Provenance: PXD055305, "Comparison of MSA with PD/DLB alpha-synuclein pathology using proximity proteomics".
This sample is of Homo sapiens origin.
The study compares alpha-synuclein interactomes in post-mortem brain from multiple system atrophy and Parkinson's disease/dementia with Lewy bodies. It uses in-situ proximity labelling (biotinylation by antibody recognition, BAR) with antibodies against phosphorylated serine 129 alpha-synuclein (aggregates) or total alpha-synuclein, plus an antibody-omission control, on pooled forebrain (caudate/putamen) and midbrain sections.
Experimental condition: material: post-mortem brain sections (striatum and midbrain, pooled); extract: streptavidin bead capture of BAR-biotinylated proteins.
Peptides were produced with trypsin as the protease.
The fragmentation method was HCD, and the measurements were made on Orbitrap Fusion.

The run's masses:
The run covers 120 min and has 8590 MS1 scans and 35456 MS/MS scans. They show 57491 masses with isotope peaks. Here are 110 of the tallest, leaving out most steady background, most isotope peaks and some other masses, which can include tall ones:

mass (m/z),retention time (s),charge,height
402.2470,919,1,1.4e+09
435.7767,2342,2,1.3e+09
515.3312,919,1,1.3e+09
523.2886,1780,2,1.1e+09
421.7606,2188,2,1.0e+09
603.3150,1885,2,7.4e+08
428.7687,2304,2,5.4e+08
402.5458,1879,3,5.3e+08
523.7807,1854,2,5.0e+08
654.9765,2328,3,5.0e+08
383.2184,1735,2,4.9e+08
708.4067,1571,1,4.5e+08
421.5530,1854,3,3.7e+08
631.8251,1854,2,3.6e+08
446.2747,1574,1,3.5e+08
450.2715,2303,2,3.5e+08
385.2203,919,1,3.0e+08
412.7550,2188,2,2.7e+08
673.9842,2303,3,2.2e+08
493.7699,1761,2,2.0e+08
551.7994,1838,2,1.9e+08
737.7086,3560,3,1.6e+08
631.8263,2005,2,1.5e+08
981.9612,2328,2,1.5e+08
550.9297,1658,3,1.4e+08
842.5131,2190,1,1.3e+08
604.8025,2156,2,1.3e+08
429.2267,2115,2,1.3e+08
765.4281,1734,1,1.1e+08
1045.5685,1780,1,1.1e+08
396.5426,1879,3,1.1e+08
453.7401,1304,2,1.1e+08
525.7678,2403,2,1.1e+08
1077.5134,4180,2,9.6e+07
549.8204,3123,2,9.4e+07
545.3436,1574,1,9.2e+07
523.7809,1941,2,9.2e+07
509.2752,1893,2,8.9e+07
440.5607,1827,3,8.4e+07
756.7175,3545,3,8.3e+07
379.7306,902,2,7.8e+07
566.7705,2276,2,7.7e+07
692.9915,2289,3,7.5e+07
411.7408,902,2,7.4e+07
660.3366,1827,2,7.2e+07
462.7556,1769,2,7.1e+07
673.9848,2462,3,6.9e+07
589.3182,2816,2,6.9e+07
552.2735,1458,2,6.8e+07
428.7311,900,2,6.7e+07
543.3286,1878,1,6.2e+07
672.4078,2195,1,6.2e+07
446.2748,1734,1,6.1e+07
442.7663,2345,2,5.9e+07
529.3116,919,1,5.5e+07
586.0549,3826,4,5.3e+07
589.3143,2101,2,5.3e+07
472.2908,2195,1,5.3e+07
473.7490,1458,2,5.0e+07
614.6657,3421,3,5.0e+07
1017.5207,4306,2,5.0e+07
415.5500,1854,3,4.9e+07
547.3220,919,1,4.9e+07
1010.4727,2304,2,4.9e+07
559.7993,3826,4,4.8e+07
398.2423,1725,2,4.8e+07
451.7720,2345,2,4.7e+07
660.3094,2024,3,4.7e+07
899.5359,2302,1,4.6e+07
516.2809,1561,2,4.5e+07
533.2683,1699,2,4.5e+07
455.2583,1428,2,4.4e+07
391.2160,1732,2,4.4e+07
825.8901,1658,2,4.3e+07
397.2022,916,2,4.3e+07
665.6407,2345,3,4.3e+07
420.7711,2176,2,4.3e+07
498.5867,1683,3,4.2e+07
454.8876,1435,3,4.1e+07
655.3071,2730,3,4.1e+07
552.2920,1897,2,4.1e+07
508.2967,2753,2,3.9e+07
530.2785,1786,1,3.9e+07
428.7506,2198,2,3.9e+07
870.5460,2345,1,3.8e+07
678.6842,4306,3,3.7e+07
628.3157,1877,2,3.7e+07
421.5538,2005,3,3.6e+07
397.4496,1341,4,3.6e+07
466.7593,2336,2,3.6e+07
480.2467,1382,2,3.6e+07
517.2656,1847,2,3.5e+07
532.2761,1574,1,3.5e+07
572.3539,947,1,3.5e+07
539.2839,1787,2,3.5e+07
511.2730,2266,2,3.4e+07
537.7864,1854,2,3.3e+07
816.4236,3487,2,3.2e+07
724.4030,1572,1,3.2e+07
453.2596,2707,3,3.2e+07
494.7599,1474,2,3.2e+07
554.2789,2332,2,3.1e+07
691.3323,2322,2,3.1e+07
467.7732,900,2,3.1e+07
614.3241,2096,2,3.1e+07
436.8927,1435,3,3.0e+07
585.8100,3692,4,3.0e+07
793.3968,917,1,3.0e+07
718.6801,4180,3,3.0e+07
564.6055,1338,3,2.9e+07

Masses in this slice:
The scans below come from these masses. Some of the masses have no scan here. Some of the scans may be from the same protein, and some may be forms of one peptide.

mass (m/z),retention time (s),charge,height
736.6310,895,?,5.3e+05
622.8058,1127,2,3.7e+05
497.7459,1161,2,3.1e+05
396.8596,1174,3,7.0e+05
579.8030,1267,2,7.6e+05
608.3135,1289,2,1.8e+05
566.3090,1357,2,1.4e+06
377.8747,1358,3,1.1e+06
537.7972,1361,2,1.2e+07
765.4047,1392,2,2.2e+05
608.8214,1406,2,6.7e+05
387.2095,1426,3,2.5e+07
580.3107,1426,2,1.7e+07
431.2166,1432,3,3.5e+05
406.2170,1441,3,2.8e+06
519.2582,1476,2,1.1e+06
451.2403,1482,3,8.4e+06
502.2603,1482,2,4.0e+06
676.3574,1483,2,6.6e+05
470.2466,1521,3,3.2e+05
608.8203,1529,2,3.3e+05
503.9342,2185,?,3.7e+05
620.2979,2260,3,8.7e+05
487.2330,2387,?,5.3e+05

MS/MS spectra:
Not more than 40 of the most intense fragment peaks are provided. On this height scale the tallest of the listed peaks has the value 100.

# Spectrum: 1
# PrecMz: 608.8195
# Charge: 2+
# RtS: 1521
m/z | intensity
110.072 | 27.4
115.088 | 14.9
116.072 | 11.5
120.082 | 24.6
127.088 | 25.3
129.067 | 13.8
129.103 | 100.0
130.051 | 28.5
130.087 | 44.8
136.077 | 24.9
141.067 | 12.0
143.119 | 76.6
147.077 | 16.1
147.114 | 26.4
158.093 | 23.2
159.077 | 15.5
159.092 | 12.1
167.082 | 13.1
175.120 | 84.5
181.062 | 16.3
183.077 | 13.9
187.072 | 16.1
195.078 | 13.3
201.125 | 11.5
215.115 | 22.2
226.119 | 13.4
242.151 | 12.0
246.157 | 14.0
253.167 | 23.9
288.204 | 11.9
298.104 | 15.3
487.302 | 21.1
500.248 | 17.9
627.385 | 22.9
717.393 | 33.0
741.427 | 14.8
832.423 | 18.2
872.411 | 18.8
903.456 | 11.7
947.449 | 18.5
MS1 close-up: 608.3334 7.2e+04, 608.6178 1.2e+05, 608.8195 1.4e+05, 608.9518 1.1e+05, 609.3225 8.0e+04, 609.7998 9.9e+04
Assigned peaks:
175.120,y(1)
288.204,y(2)
717.393,y(6)
832.423,y(7)
947.449,y(8)
500.248,b(4)
158.093,y(1)-NH3
253.167,b(2)-NH3
Putative peptide: LRDDTE(+57.02)AAIR
Confidence: 0.40
From: Neurofilament medium polypeptide (NEFM, P07197), if the peptide is right

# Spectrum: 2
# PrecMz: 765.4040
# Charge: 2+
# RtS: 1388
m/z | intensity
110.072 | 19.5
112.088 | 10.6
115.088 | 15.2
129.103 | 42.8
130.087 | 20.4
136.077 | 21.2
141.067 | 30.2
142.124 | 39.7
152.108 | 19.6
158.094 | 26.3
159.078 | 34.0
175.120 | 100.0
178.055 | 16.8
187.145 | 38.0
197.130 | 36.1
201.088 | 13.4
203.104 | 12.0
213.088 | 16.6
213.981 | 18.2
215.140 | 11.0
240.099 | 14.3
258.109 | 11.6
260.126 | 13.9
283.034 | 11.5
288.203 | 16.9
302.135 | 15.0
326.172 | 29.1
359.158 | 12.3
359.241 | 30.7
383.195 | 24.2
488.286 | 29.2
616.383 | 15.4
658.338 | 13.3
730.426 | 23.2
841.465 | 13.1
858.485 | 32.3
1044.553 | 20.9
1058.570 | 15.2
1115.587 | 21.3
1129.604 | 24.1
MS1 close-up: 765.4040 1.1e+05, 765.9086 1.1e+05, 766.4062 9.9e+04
Assigned peaks:
175.120,y(1)
288.203,y(2)
359.241,y(3)
488.286,y(4)
616.383,y(5)
730.426,y(6)
858.485,y(7)
1058.570,y(9)
1129.604,y(10)
658.338,y(11)^2
215.140,b(2)
158.094,y(1)-NH3
841.465,y(7)-NH3
197.130,b(2)-H2O
383.195,b(3)-H2O
187.145,a(2)
201.088,internal AE
240.099,internal E(+57.02)A-H2O
258.109,internal E(+57.02)A
359.158,internal TE(+57.02)A
112.088,imm(R-NH3)
Putative peptide: LTE(+57.02)AAEQNKEAIR
Confidence: 0.45
Also possible: LTEAAE(+57.02)QNKEAIR (confidence 0.30)
Too few site-determining ions to place the modification firmly.
From: Neurofilament medium polypeptide (NEFM, P07197), if the peptide is right

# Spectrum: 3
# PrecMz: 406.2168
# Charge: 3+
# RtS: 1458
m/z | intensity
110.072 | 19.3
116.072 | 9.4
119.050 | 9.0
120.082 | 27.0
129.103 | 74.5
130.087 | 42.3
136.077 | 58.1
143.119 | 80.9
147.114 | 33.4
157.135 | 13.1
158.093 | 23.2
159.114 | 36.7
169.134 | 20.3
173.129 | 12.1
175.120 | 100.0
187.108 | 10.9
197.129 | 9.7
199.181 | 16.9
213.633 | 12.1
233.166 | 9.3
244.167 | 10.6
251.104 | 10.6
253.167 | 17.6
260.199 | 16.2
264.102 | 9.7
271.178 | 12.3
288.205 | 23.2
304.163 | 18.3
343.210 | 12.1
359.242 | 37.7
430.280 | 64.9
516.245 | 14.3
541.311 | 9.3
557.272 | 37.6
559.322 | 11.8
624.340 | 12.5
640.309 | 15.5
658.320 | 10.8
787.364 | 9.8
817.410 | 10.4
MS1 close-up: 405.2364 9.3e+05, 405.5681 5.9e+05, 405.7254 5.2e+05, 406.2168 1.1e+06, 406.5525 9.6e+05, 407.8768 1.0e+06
Assigned peaks:
175.120,y(1)
288.205,y(2)
359.242,y(3)
430.280,y(4)
559.322,y(5)
557.272,b(4)
658.320,b(5)
787.364,b(6)
158.093,y(1)-NH3
271.178,y(2)-NH3
541.311,y(5)-H2O
253.167,b(2)-NH3
640.309,b(5)-H2O
Putative peptide: LRD(+57.02)DTEAAIR
Confidence: 0.30
Also possible: LRDD(+57.02)TEAAIR (confidence 0.30); (+57.02)-LRDDTEAAIR (confidence 0.10)
Too few site-determining ions to place the modification firmly.
From: Neurofilament medium polypeptide (NEFM, P07197), if the peptide is right

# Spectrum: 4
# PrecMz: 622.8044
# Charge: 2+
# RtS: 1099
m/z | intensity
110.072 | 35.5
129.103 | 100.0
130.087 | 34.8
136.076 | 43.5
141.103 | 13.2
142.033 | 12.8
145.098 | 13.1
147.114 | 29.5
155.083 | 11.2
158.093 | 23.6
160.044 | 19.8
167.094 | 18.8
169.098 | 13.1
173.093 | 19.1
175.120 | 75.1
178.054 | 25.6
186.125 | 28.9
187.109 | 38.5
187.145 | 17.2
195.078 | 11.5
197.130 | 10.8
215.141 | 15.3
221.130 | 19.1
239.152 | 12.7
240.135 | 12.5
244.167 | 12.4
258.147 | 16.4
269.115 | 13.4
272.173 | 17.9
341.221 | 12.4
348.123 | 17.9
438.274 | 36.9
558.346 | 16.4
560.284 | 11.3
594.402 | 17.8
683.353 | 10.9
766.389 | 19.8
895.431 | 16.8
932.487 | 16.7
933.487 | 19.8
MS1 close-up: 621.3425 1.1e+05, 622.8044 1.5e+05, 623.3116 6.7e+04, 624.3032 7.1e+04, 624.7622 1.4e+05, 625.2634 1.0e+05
Assigned peaks:
147.114,y(1)
683.353,y(5)
173.093,b(2)
129.103,y(1)-H2O
130.087,y(1)-NH3
258.147,y(2)-H2O
766.389,y(6)-CH4SO
895.431,y(7)-CH4SO
155.083,b(2)-H2O
145.098,a(2)
110.072,imm(H)
Putative peptide: ATLEM(+15.99)VNH(+57.02)EK
Confidence: 0.25
Also possible: ATLEM(+15.99)VNHE(+57.02)K (confidence 0.05)
Too few site-determining ions to place the modification firmly.
From: Neurofilament medium polypeptide (NEFM, P07197), if the peptide is right

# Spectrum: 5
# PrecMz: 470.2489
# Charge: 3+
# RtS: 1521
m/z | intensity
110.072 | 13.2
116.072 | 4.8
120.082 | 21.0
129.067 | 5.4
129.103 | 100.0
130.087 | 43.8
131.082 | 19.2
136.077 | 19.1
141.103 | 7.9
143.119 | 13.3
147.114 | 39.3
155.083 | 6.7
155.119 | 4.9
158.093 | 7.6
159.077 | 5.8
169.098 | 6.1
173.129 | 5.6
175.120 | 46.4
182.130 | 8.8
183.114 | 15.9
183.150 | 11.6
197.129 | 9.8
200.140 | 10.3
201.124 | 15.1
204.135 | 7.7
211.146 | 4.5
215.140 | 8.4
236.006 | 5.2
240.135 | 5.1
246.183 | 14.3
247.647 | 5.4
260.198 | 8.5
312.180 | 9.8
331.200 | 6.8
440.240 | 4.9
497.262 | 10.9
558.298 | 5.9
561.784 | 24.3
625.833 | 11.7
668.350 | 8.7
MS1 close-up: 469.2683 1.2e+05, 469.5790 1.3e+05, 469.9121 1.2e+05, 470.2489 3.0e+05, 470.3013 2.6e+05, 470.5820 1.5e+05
Assigned peaks:
175.120,y(1)
247.647,y(3)^2
497.262,y(7)^2
561.784,y(8)^2
625.833,y(9)^2
159.077,b(2)
158.093,y(1)-NH3
131.082,a(2)
136.077,imm(Y)
Putative peptide: SAKEE(+57.02)IAEYRR
Confidence: 0.40
Also possible: SAKEEIAE(+57.02)YRR (confidence 0.30)
Too few site-determining ions to place the modification firmly.
From: Neurofilament medium polypeptide (NEFM, P07197), if the peptide is right

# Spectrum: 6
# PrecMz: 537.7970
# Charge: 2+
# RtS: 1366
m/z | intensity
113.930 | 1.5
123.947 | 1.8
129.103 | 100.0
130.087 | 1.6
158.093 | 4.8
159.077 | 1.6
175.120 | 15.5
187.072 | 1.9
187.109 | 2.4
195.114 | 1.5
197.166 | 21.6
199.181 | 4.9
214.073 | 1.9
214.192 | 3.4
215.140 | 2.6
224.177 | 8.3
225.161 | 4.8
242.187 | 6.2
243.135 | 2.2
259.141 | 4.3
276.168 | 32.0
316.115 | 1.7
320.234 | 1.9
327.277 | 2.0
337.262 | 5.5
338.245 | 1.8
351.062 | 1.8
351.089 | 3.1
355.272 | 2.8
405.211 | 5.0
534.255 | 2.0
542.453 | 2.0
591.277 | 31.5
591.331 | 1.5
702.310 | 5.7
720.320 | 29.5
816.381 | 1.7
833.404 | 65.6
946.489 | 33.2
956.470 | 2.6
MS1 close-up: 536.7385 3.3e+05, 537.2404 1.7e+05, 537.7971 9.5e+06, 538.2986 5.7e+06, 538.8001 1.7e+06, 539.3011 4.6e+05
Assigned peaks:
175.120,y(1)
276.168,y(2)
405.211,y(3)
534.255,y(4)
591.277,y(5)
720.320,y(6)
833.404,y(7)
946.489,y(8)
242.187,b(2)
355.272,b(3)
158.093,y(1)-NH3
259.141,y(2)-NH3
702.310,y(6)-H2O
816.381,y(7)-NH3
224.177,b(2)-H2O
225.161,b(2)-NH3
337.262,b(3)-H2O
338.245,b(3)-NH3
214.192,a(2)
327.277,a(3)
159.077,internal EG-CO
187.072,internal EG
215.140,internal LE-CO
243.135,internal LE
316.115,internal EGE
Putative peptide: KLLEGEETR
Confidence: 0.99
From: Neurofilament medium polypeptide (NEFM, P07197) (or a close relative)

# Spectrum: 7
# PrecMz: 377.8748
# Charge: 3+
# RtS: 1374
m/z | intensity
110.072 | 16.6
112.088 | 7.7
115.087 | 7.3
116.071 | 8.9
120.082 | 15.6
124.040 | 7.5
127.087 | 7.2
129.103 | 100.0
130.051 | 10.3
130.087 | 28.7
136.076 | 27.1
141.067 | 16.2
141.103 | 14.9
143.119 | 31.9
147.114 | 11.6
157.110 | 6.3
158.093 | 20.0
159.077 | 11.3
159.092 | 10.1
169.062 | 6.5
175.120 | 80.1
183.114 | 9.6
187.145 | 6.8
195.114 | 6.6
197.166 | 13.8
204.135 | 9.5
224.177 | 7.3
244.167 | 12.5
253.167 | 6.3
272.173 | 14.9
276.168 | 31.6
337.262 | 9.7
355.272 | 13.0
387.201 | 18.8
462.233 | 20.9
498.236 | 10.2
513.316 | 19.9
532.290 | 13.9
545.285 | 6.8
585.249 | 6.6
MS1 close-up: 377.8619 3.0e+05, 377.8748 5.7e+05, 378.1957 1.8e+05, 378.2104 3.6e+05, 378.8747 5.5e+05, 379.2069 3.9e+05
Assigned peaks:
175.120,y(1)
276.168,y(2)
462.233,y(3)
355.272,b(3)
157.110,y(1)-H2O
158.093,y(1)-NH3
224.177,b(2)-H2O
337.262,b(3)-H2O
112.088,imm(R-NH3)
Putative peptide: KLLEGEE(+57.02)TR
Confidence: 0.40
Also possible: KLLEGE(+57.02)ETR (confidence 0.15); KLLE(+57.02)GEETR (confidence 0.10)
Too few site-determining ions to place the modification firmly.
From: Neurofilament medium polypeptide (NEFM, P07197) (or a close relative), if the peptide is right

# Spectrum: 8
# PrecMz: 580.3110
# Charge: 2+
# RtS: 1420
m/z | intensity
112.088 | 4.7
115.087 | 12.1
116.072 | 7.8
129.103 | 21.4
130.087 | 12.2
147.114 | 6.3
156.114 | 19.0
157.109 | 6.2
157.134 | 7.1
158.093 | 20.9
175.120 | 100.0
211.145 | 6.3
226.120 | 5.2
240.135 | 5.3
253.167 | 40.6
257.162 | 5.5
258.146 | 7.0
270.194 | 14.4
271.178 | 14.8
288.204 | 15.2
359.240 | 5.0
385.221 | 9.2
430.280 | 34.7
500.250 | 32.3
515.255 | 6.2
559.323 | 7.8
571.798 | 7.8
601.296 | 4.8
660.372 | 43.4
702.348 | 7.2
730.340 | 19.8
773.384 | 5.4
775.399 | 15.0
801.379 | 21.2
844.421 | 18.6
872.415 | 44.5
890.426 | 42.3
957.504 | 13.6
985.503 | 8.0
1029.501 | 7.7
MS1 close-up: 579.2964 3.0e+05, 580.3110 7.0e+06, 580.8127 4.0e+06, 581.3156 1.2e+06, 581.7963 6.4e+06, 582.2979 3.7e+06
Assigned peaks:
175.120,y(1)
288.204,y(2)
359.240,y(3)
430.280,y(4)
559.323,y(5)
660.372,y(6)
775.399,y(7)
890.426,y(8)
270.194,b(2)
385.221,b(3)
500.250,b(4)
601.296,b(5)
730.340,b(6)
801.379,b(7)
872.415,b(8)
985.503,b(9)
157.109,y(1)-H2O
158.093,y(1)-NH3
271.178,y(2)-NH3
1029.501,y(9)-NH3
515.255,y(9)-NH3^2
253.167,b(2)-NH3
702.348,a(6)
773.384,a(7)
844.421,a(8)
957.504,a(9)
571.798,parent-NH3^2
112.088,imm(R-NH3)
Putative peptide: LRDDTEAAIR
Confidence: 0.99
From: Neurofilament medium polypeptide (NEFM, P07197)

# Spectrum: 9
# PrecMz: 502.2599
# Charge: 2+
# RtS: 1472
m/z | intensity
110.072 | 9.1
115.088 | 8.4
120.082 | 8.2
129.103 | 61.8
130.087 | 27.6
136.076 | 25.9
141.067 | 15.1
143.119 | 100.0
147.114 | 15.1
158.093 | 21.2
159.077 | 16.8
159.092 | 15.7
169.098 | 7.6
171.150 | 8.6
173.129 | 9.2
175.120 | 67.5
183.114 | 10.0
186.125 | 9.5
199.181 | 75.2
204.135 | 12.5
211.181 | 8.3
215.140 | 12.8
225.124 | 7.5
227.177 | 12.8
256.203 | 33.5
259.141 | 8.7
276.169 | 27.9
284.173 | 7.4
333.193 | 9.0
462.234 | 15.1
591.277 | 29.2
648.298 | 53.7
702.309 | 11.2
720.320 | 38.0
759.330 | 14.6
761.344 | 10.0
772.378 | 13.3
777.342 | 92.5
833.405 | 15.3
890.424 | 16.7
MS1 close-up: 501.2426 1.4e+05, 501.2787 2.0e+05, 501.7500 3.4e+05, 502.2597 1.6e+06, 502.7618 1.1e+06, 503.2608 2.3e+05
Assigned peaks:
175.120,y(1)
276.169,y(2)
462.234,y(3)
591.277,y(4)
648.298,y(5)
777.342,y(6)
890.424,y(7)
227.177,b(2)
158.093,y(1)-NH3
259.141,y(2)-NH3
759.330,y(6)-H2O
199.181,a(2)
Putative peptide: LLEGEE(+57.02)TR
Confidence: 0.70
From: Neurofilament medium polypeptide (NEFM, P07197) (or a close relative), if the peptide is right

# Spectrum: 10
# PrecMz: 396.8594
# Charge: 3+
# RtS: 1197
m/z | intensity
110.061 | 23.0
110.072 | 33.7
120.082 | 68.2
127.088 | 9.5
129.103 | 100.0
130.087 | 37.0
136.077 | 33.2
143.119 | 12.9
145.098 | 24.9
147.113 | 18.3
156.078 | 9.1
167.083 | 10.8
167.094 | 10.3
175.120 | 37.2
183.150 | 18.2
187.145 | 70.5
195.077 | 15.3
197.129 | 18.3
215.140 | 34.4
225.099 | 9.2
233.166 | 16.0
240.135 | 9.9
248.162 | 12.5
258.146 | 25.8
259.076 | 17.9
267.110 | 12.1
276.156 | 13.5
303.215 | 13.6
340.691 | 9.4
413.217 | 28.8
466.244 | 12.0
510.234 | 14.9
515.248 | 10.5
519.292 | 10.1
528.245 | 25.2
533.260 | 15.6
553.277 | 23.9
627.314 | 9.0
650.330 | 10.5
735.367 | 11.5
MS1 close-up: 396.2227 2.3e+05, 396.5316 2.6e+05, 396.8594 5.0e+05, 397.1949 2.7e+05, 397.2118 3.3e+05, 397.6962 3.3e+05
Assigned peaks:
147.113,y(1)
276.156,y(2)
413.217,y(3)
528.245,y(4)
627.314,y(5)
129.103,y(1)-H2O
130.087,y(1)-NH3
258.146,y(2)-H2O
510.234,y(4)-H2O
145.098,a(2)
110.072,imm(H)
Putative peptide: ATLEM(+15.99)VN(+0.98)HEK
Confidence: 0.99
From: Neurofilament medium polypeptide (NEFM, P07197)

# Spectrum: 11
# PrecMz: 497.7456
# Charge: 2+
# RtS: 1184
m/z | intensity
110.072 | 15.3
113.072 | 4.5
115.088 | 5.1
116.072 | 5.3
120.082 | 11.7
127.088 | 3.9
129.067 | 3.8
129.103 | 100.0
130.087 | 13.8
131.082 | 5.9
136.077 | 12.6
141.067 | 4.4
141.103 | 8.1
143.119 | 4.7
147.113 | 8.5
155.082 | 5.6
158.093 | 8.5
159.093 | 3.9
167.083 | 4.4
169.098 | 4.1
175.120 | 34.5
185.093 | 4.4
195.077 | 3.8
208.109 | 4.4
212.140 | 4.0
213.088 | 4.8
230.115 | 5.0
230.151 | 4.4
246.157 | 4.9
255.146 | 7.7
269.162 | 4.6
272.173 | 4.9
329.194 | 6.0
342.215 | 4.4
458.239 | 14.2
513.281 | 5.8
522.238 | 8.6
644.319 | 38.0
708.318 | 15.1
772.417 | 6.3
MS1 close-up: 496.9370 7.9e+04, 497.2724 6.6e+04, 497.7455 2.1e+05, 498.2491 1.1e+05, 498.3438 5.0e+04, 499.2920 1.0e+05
Assigned peaks:
175.120,y(1)
246.157,y(2)
522.238,y(4)
708.318,y(5)
158.093,y(1)-NH3
329.194,y(3)-CH4SO
458.239,y(4)-CH4SO
644.319,y(5)-CH4SO
141.067,b(2)-H2O
269.162,b(3)-H2O
131.082,a(2)
159.093,imm(W)
Putative peptide: GTKWEM(+15.99)AR
Confidence: 0.99
From: Neurofilament medium polypeptide (NEFM, P07197)

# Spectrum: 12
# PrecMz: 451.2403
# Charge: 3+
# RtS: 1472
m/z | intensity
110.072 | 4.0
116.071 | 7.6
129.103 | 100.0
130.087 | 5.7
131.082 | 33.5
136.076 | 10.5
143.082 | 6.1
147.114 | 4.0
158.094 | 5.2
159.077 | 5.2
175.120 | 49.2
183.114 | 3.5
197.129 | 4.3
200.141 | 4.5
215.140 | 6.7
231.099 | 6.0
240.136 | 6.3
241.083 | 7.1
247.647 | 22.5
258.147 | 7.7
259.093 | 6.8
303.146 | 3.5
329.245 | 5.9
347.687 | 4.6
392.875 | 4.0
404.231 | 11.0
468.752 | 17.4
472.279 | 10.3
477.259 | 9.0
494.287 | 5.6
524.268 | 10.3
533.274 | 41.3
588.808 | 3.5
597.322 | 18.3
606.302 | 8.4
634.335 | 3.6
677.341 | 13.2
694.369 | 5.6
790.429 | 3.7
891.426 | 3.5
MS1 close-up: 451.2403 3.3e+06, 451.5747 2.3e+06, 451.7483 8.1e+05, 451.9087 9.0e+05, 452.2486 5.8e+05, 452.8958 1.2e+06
Assigned peaks:
175.120,y(1)
494.287,y(3)
247.647,y(3)^2
694.369,y(5)
347.687,y(5)^2
404.231,y(6)^2
468.752,y(7)^2
533.274,y(8)^2
597.322,y(9)^2
159.077,b(2)
158.094,y(1)-NH3
477.259,y(3)-NH3
606.302,y(4)-NH3
677.341,y(5)-NH3
790.429,y(6)-NH3
524.268,y(8)-H2O^2
588.808,y(9)-NH3^2
131.082,a(2)
200.141,internal AK
231.099,internal EE-CO
240.136,internal KE-H2O
241.083,internal EE-H2O
258.147,internal KE
259.093,internal EE
136.076,imm(Y)
Putative peptide: SAKEEIAEYRR
Confidence: 0.99
From: Neurofilament medium polypeptide (NEFM, P07197)

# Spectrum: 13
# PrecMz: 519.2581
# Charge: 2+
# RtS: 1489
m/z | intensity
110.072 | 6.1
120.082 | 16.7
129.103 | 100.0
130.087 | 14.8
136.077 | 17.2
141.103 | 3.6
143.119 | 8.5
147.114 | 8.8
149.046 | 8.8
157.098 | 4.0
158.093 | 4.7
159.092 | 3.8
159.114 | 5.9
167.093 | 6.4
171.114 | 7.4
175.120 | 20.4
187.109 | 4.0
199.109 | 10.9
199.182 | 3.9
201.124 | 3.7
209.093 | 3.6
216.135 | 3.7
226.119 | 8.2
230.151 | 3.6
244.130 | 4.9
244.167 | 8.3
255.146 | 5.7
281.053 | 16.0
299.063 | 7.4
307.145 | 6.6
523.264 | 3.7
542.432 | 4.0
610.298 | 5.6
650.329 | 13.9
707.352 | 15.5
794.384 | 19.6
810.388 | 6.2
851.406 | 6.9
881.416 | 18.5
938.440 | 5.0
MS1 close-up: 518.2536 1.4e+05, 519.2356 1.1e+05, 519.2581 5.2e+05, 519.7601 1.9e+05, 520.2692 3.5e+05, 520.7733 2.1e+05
Assigned peaks: no assignments
Putative peptide: unknown

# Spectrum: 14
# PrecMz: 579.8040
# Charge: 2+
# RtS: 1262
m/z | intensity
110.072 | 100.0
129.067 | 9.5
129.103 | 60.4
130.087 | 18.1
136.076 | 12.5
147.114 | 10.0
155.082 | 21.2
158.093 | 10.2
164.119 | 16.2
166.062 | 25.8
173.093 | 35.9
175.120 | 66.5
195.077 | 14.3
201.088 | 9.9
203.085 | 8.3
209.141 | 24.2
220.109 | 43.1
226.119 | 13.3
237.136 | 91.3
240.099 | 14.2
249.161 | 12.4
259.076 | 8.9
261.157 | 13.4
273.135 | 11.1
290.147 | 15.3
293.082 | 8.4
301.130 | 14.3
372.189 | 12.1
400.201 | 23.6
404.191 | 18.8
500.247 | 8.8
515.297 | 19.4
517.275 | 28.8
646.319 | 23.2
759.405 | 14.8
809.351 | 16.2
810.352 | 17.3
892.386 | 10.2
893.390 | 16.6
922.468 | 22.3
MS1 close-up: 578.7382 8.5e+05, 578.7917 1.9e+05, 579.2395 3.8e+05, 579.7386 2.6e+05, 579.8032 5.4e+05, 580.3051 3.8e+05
Assigned peaks:
147.114,y(1)
261.157,y(2)
517.275,y(4)
646.319,y(5)
759.405,y(6)
922.468,y(7)
237.136,b(2)
400.201,b(3)
129.103,y(1)-H2O
130.087,y(1)-NH3
372.189,y(3)-NH3
500.247,y(4)-NH3
209.141,a(2)
273.135,internal HY-CO
301.130,internal HY
110.072,imm(H)
136.076,imm(Y)
Putative peptide: VHYLEQQNK
Confidence: 0.99
From: Neurofilament medium polypeptide (NEFM, P07197)

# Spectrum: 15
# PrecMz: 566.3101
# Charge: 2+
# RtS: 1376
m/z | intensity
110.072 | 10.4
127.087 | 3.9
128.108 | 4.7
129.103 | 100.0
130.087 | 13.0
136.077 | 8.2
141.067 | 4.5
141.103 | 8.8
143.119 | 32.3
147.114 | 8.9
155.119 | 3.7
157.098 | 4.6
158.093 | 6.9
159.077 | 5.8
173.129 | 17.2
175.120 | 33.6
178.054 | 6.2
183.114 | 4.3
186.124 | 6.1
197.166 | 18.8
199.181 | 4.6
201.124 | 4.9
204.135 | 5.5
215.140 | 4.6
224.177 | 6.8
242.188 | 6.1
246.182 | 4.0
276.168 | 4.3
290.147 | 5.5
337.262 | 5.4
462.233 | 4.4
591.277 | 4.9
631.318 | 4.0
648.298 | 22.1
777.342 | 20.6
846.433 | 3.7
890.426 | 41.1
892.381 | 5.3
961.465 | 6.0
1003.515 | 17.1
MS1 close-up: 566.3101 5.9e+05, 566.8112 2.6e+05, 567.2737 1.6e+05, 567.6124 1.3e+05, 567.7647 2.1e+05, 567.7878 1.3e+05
Relative to scan 6, the neutral mass is about 57.03 Da heavier. The peaks in common include that scan's b(2), y(1) and y(2). Shifted by that mass: that scan's y(3) to 462.233, y(4) to 591.277, y(5) to 648.298, y(6) to 777.342, y(7) to 890.426.
Assigned peaks:
175.120,y(1)
276.168,y(2)
462.233,y(3)
591.277,y(4)
648.298,y(5)
777.342,y(6)
890.426,y(7)
1003.515,y(8)
242.188,b(2)
158.093,y(1)-NH3
224.177,b(2)-H2O
337.262,b(3)-H2O
Putative peptide: KLLEGEE(+57.02)TR
Confidence: 0.70
From: Neurofilament medium polypeptide (NEFM, P07197) (or a close relative), if the peptide is right

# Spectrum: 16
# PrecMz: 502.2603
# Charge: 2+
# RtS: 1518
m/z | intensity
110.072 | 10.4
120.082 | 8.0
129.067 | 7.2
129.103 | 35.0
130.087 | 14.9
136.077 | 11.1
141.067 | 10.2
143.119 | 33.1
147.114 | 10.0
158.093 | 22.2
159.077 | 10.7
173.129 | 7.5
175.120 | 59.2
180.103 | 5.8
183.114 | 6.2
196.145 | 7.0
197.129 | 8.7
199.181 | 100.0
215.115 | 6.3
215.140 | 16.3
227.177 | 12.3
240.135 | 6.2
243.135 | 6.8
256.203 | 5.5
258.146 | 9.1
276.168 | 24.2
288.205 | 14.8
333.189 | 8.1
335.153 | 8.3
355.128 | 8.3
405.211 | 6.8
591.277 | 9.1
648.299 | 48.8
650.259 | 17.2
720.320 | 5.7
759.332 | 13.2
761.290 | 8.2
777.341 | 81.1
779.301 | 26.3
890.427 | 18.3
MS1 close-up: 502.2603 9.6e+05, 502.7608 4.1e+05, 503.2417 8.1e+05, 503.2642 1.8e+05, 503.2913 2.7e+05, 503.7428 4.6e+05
Compared with scan 6, the neutral mass is about 71.07 Da lighter. The peaks in common include that scan's y(1), y(2) and y(3).
Assigned peaks:
175.120,y(1)
276.168,y(2)
405.211,y(3)
591.277,y(4)
648.299,y(5)
777.341,y(6)
890.427,y(7)
227.177,b(2)
158.093,y(1)-NH3
759.332,y(6)-H2O
199.181,a(2)
215.140,internal LE-CO
243.135,internal LE
Putative peptide: LLEGE(+57.02)ETR
Confidence: 0.70
From: Neurofilament medium polypeptide (NEFM, P07197) (or a close relative), if the peptide is right

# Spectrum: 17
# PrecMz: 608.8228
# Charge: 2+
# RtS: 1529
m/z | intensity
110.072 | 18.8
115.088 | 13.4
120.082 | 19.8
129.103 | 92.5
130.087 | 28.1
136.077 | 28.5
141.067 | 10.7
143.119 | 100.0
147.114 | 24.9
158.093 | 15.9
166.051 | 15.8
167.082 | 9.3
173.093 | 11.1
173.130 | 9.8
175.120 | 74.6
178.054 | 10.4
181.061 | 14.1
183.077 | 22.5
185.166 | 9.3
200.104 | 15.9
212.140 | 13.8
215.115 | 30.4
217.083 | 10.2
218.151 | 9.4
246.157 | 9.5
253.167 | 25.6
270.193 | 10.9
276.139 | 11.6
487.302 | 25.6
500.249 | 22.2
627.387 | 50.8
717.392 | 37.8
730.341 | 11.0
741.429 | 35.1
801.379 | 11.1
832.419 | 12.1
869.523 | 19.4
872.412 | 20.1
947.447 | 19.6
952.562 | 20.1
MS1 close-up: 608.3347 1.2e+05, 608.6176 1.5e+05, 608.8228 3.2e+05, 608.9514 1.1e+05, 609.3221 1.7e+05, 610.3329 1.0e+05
Assigned peaks: no assignments
Putative peptide: no confident match

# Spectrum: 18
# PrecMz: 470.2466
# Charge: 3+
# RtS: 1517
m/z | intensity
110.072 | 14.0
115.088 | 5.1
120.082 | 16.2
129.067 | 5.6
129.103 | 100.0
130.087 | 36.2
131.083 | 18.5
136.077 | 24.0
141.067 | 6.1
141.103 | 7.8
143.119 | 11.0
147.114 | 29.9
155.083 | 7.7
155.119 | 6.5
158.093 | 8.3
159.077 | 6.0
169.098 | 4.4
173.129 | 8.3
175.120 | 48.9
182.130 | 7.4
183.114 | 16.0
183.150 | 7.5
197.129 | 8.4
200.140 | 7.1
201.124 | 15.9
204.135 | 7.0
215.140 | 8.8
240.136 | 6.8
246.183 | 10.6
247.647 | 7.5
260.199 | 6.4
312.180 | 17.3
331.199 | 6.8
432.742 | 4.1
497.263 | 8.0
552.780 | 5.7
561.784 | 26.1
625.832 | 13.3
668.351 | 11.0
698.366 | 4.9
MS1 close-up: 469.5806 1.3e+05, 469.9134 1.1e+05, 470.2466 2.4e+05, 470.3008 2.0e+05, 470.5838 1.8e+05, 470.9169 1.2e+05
Against scan 12, the neutral mass is about 57.02 Da heavier. Recurring here: scan 12's b(2), y(1) and y(3)^2. Shifted by that mass, divided by the ion's charge: scan 12's y(6)^2 to 432.742, y(7)^2 to 497.263, y(8)^2 to 561.784, y(9)^2 to 625.832.
Assigned peaks:
175.120,y(1)
247.647,y(3)^2
432.742,y(6)^2
497.263,y(7)^2
561.784,y(8)^2
625.832,y(9)^2
159.077,b(2)
158.093,y(1)-NH3
552.780,y(8)-H2O^2
141.067,b(2)-H2O
131.083,a(2)
136.077,imm(Y)
Putative peptide: SAKEEIAE(+57.02)YRR
Confidence: 0.65
Also possible: SAKEE(+57.02)IAEYRR (confidence 0.05)
Too few site-determining ions to place the modification firmly.
From: Neurofilament medium polypeptide (NEFM, P07197), if the peptide is right

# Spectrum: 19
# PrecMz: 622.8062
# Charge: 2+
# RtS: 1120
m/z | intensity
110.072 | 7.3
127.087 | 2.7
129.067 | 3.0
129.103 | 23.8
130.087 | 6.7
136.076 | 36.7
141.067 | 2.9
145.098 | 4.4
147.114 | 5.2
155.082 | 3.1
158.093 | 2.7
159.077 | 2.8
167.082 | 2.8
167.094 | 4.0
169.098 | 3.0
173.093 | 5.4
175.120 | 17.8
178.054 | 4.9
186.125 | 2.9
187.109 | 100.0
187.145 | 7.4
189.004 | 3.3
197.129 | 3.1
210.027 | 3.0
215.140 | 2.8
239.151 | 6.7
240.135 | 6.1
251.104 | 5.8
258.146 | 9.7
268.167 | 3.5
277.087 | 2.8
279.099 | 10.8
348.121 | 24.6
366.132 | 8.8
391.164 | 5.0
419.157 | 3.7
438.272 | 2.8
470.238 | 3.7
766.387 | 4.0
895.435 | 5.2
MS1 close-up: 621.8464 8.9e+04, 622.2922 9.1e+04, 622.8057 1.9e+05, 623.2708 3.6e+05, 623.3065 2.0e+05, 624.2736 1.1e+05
Assigned peaks:
147.114,y(1)
470.238,y(3)
173.093,b(2)
129.103,y(1)-H2O
130.087,y(1)-NH3
258.146,y(2)-H2O
766.387,y(6)-CH4SO
155.082,b(2)-H2O
268.167,b(3)-H2O
145.098,a(2)
110.072,imm(H)
Putative peptide: ATLEM(+15.99)VNH(+57.02)EK
Confidence: 0.30
From: Neurofilament medium polypeptide (NEFM, P07197), if the peptide is right

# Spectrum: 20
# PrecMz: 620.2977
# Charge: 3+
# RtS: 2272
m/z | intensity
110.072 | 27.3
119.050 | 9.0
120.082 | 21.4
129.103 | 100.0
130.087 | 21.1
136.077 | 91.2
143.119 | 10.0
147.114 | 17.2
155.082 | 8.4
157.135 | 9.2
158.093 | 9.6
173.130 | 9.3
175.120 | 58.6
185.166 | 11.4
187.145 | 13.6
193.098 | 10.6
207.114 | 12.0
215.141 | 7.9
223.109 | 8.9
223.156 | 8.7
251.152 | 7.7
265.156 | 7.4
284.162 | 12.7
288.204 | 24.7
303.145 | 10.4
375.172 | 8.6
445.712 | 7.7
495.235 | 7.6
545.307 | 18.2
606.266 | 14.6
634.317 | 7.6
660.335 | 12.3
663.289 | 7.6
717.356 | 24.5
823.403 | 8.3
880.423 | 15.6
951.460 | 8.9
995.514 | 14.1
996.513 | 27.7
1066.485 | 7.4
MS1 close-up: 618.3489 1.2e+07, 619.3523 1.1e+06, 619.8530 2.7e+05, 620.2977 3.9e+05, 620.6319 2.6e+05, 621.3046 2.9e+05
Assigned peaks:
175.120,y(1)
288.204,y(2)
545.307,y(4)
717.356,y(5)
880.423,y(6)
951.460,y(7)
1066.485,y(8)
495.235,b(5)
158.093,y(1)-NH3
606.266,b(6)-NH3
303.145,b(6)-H2O^2
445.712,b(9)-H2O^2
110.072,imm(H)
136.077,imm(Y)
Putative peptide: QASHAQLGDAYD(+57.02)QEIR
Confidence: 0.70
From: Neurofilament medium polypeptide (NEFM, P07197), if the peptide is right

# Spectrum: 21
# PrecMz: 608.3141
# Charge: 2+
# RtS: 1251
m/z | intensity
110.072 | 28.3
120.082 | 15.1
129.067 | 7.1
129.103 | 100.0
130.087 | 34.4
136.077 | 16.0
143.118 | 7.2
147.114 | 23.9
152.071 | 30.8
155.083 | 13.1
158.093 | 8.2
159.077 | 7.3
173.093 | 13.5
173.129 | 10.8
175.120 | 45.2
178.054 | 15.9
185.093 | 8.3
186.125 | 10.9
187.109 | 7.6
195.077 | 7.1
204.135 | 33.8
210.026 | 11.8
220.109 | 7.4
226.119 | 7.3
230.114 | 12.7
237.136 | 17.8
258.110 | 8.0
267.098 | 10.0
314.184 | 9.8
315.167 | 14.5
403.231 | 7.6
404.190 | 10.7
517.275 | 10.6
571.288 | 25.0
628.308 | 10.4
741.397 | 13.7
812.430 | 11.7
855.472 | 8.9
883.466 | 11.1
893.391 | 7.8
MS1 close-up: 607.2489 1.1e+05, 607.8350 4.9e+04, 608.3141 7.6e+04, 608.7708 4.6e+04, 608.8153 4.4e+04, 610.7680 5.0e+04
Assigned peaks:
147.114,y(1)
517.275,y(4)
237.136,b(2)
129.103,y(1)-H2O
130.087,y(1)-NH3
110.072,imm(H)
136.077,imm(Y)
Putative peptide: VHYLE(+57.02)QQNK
Confidence: 0.30
From: Neurofilament medium polypeptide (NEFM, P07197), if the peptide is right

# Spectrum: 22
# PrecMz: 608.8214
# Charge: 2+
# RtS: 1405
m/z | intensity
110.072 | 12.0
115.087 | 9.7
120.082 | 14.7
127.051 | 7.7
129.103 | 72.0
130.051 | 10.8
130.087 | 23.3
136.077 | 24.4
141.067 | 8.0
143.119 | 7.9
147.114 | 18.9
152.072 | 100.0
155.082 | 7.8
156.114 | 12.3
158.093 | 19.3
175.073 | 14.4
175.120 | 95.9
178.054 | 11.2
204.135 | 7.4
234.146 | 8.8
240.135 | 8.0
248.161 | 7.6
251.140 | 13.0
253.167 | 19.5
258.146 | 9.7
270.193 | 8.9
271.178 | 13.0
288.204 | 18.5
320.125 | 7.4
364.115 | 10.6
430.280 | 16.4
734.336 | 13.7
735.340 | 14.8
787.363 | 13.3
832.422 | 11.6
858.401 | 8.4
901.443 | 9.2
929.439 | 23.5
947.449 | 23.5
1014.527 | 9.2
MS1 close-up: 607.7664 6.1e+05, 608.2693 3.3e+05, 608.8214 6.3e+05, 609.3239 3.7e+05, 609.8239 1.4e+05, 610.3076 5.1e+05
Assigned peaks:
175.120,y(1)
288.204,y(2)
430.280,y(4)
832.422,y(7)
947.449,y(8)
270.193,b(2)
787.363,b(6)
858.401,b(7)
929.439,b(8)
158.093,y(1)-NH3
271.178,y(2)-NH3
253.167,b(2)-NH3
901.443,a(8)
Putative peptide: LRDD(+57.02)TEAAIR
Confidence: 0.40
Also possible: LRDDTE(+57.02)AAIR (confidence 0.30)
Too few site-determining ions to place the modification firmly.
From: Neurofilament medium polypeptide (NEFM, P07197), if the peptide is right

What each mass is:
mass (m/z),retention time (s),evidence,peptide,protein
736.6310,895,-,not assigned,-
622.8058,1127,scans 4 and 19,ATLEM(+15.99)VNH(+57.02)EK (only a guess),"NEFM, if the peptide is right"
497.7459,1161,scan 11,GTKWEM(+15.99)AR,NEFM
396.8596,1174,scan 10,ATLEM(+15.99)VN(+0.98)HEK,NEFM
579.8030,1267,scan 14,VHYLEQQNK,NEFM
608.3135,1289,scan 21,VHYLE(+57.02)QQNK (only a guess),"NEFM, if the peptide is right"
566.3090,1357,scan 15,KLLEGEE(+57.02)TR (uncertain),"NEFM (or a close relative), if the peptide is right"
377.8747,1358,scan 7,KLLEGEE(+57.02)TR (only a guess),"NEFM (or a close relative), if the peptide is right"
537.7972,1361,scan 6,KLLEGEETR,NEFM (or a close relative)
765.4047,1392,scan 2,LTE(+57.02)AAEQNKEAIR (only a guess),"NEFM, if the peptide is right"
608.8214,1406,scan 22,LRDD(+57.02)TEAAIR (only a guess),"NEFM, if the peptide is right"
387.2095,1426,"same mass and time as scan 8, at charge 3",LRDDTEAAIR,NEFM
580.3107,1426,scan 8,LRDDTEAAIR,NEFM
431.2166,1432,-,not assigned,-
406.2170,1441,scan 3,LRD(+57.02)DTEAAIR (only a guess),"NEFM, if the peptide is right"
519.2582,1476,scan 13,not assigned,-
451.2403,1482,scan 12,SAKEEIAEYRR,NEFM
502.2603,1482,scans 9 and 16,LLEGEE(+57.02)TR (uncertain),"NEFM (or a close relative), if the peptide is right"
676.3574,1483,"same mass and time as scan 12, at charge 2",SAKEEIAEYRR,NEFM
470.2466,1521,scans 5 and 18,SAKEEIAE(+57.02)YRR (uncertain),"NEFM, if the peptide is right"
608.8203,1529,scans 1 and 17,LRDDTE(+57.02)AAIR (only a guess),"NEFM, if the peptide is right"
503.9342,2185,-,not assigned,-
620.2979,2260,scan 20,QASHAQLGDAYD(+57.02)QEIR (uncertain),"NEFM, if the peptide is right"
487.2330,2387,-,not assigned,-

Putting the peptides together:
- Scans 6, 8, 10, 11, 12 and 14: 6 peptides of Neurofilament medium polypeptide (NEFM, P07197). These scans cover residues 119-127, 159-168, 195-204, 312-322, 372-379 and 403-411 of its 916 residues. 1 of the peptides could also come from a close relative. Scans 1, 2, 3, 4, 5, 7, 9, 15, 16, 18, 19, 20, 21 and 22 may belong here too.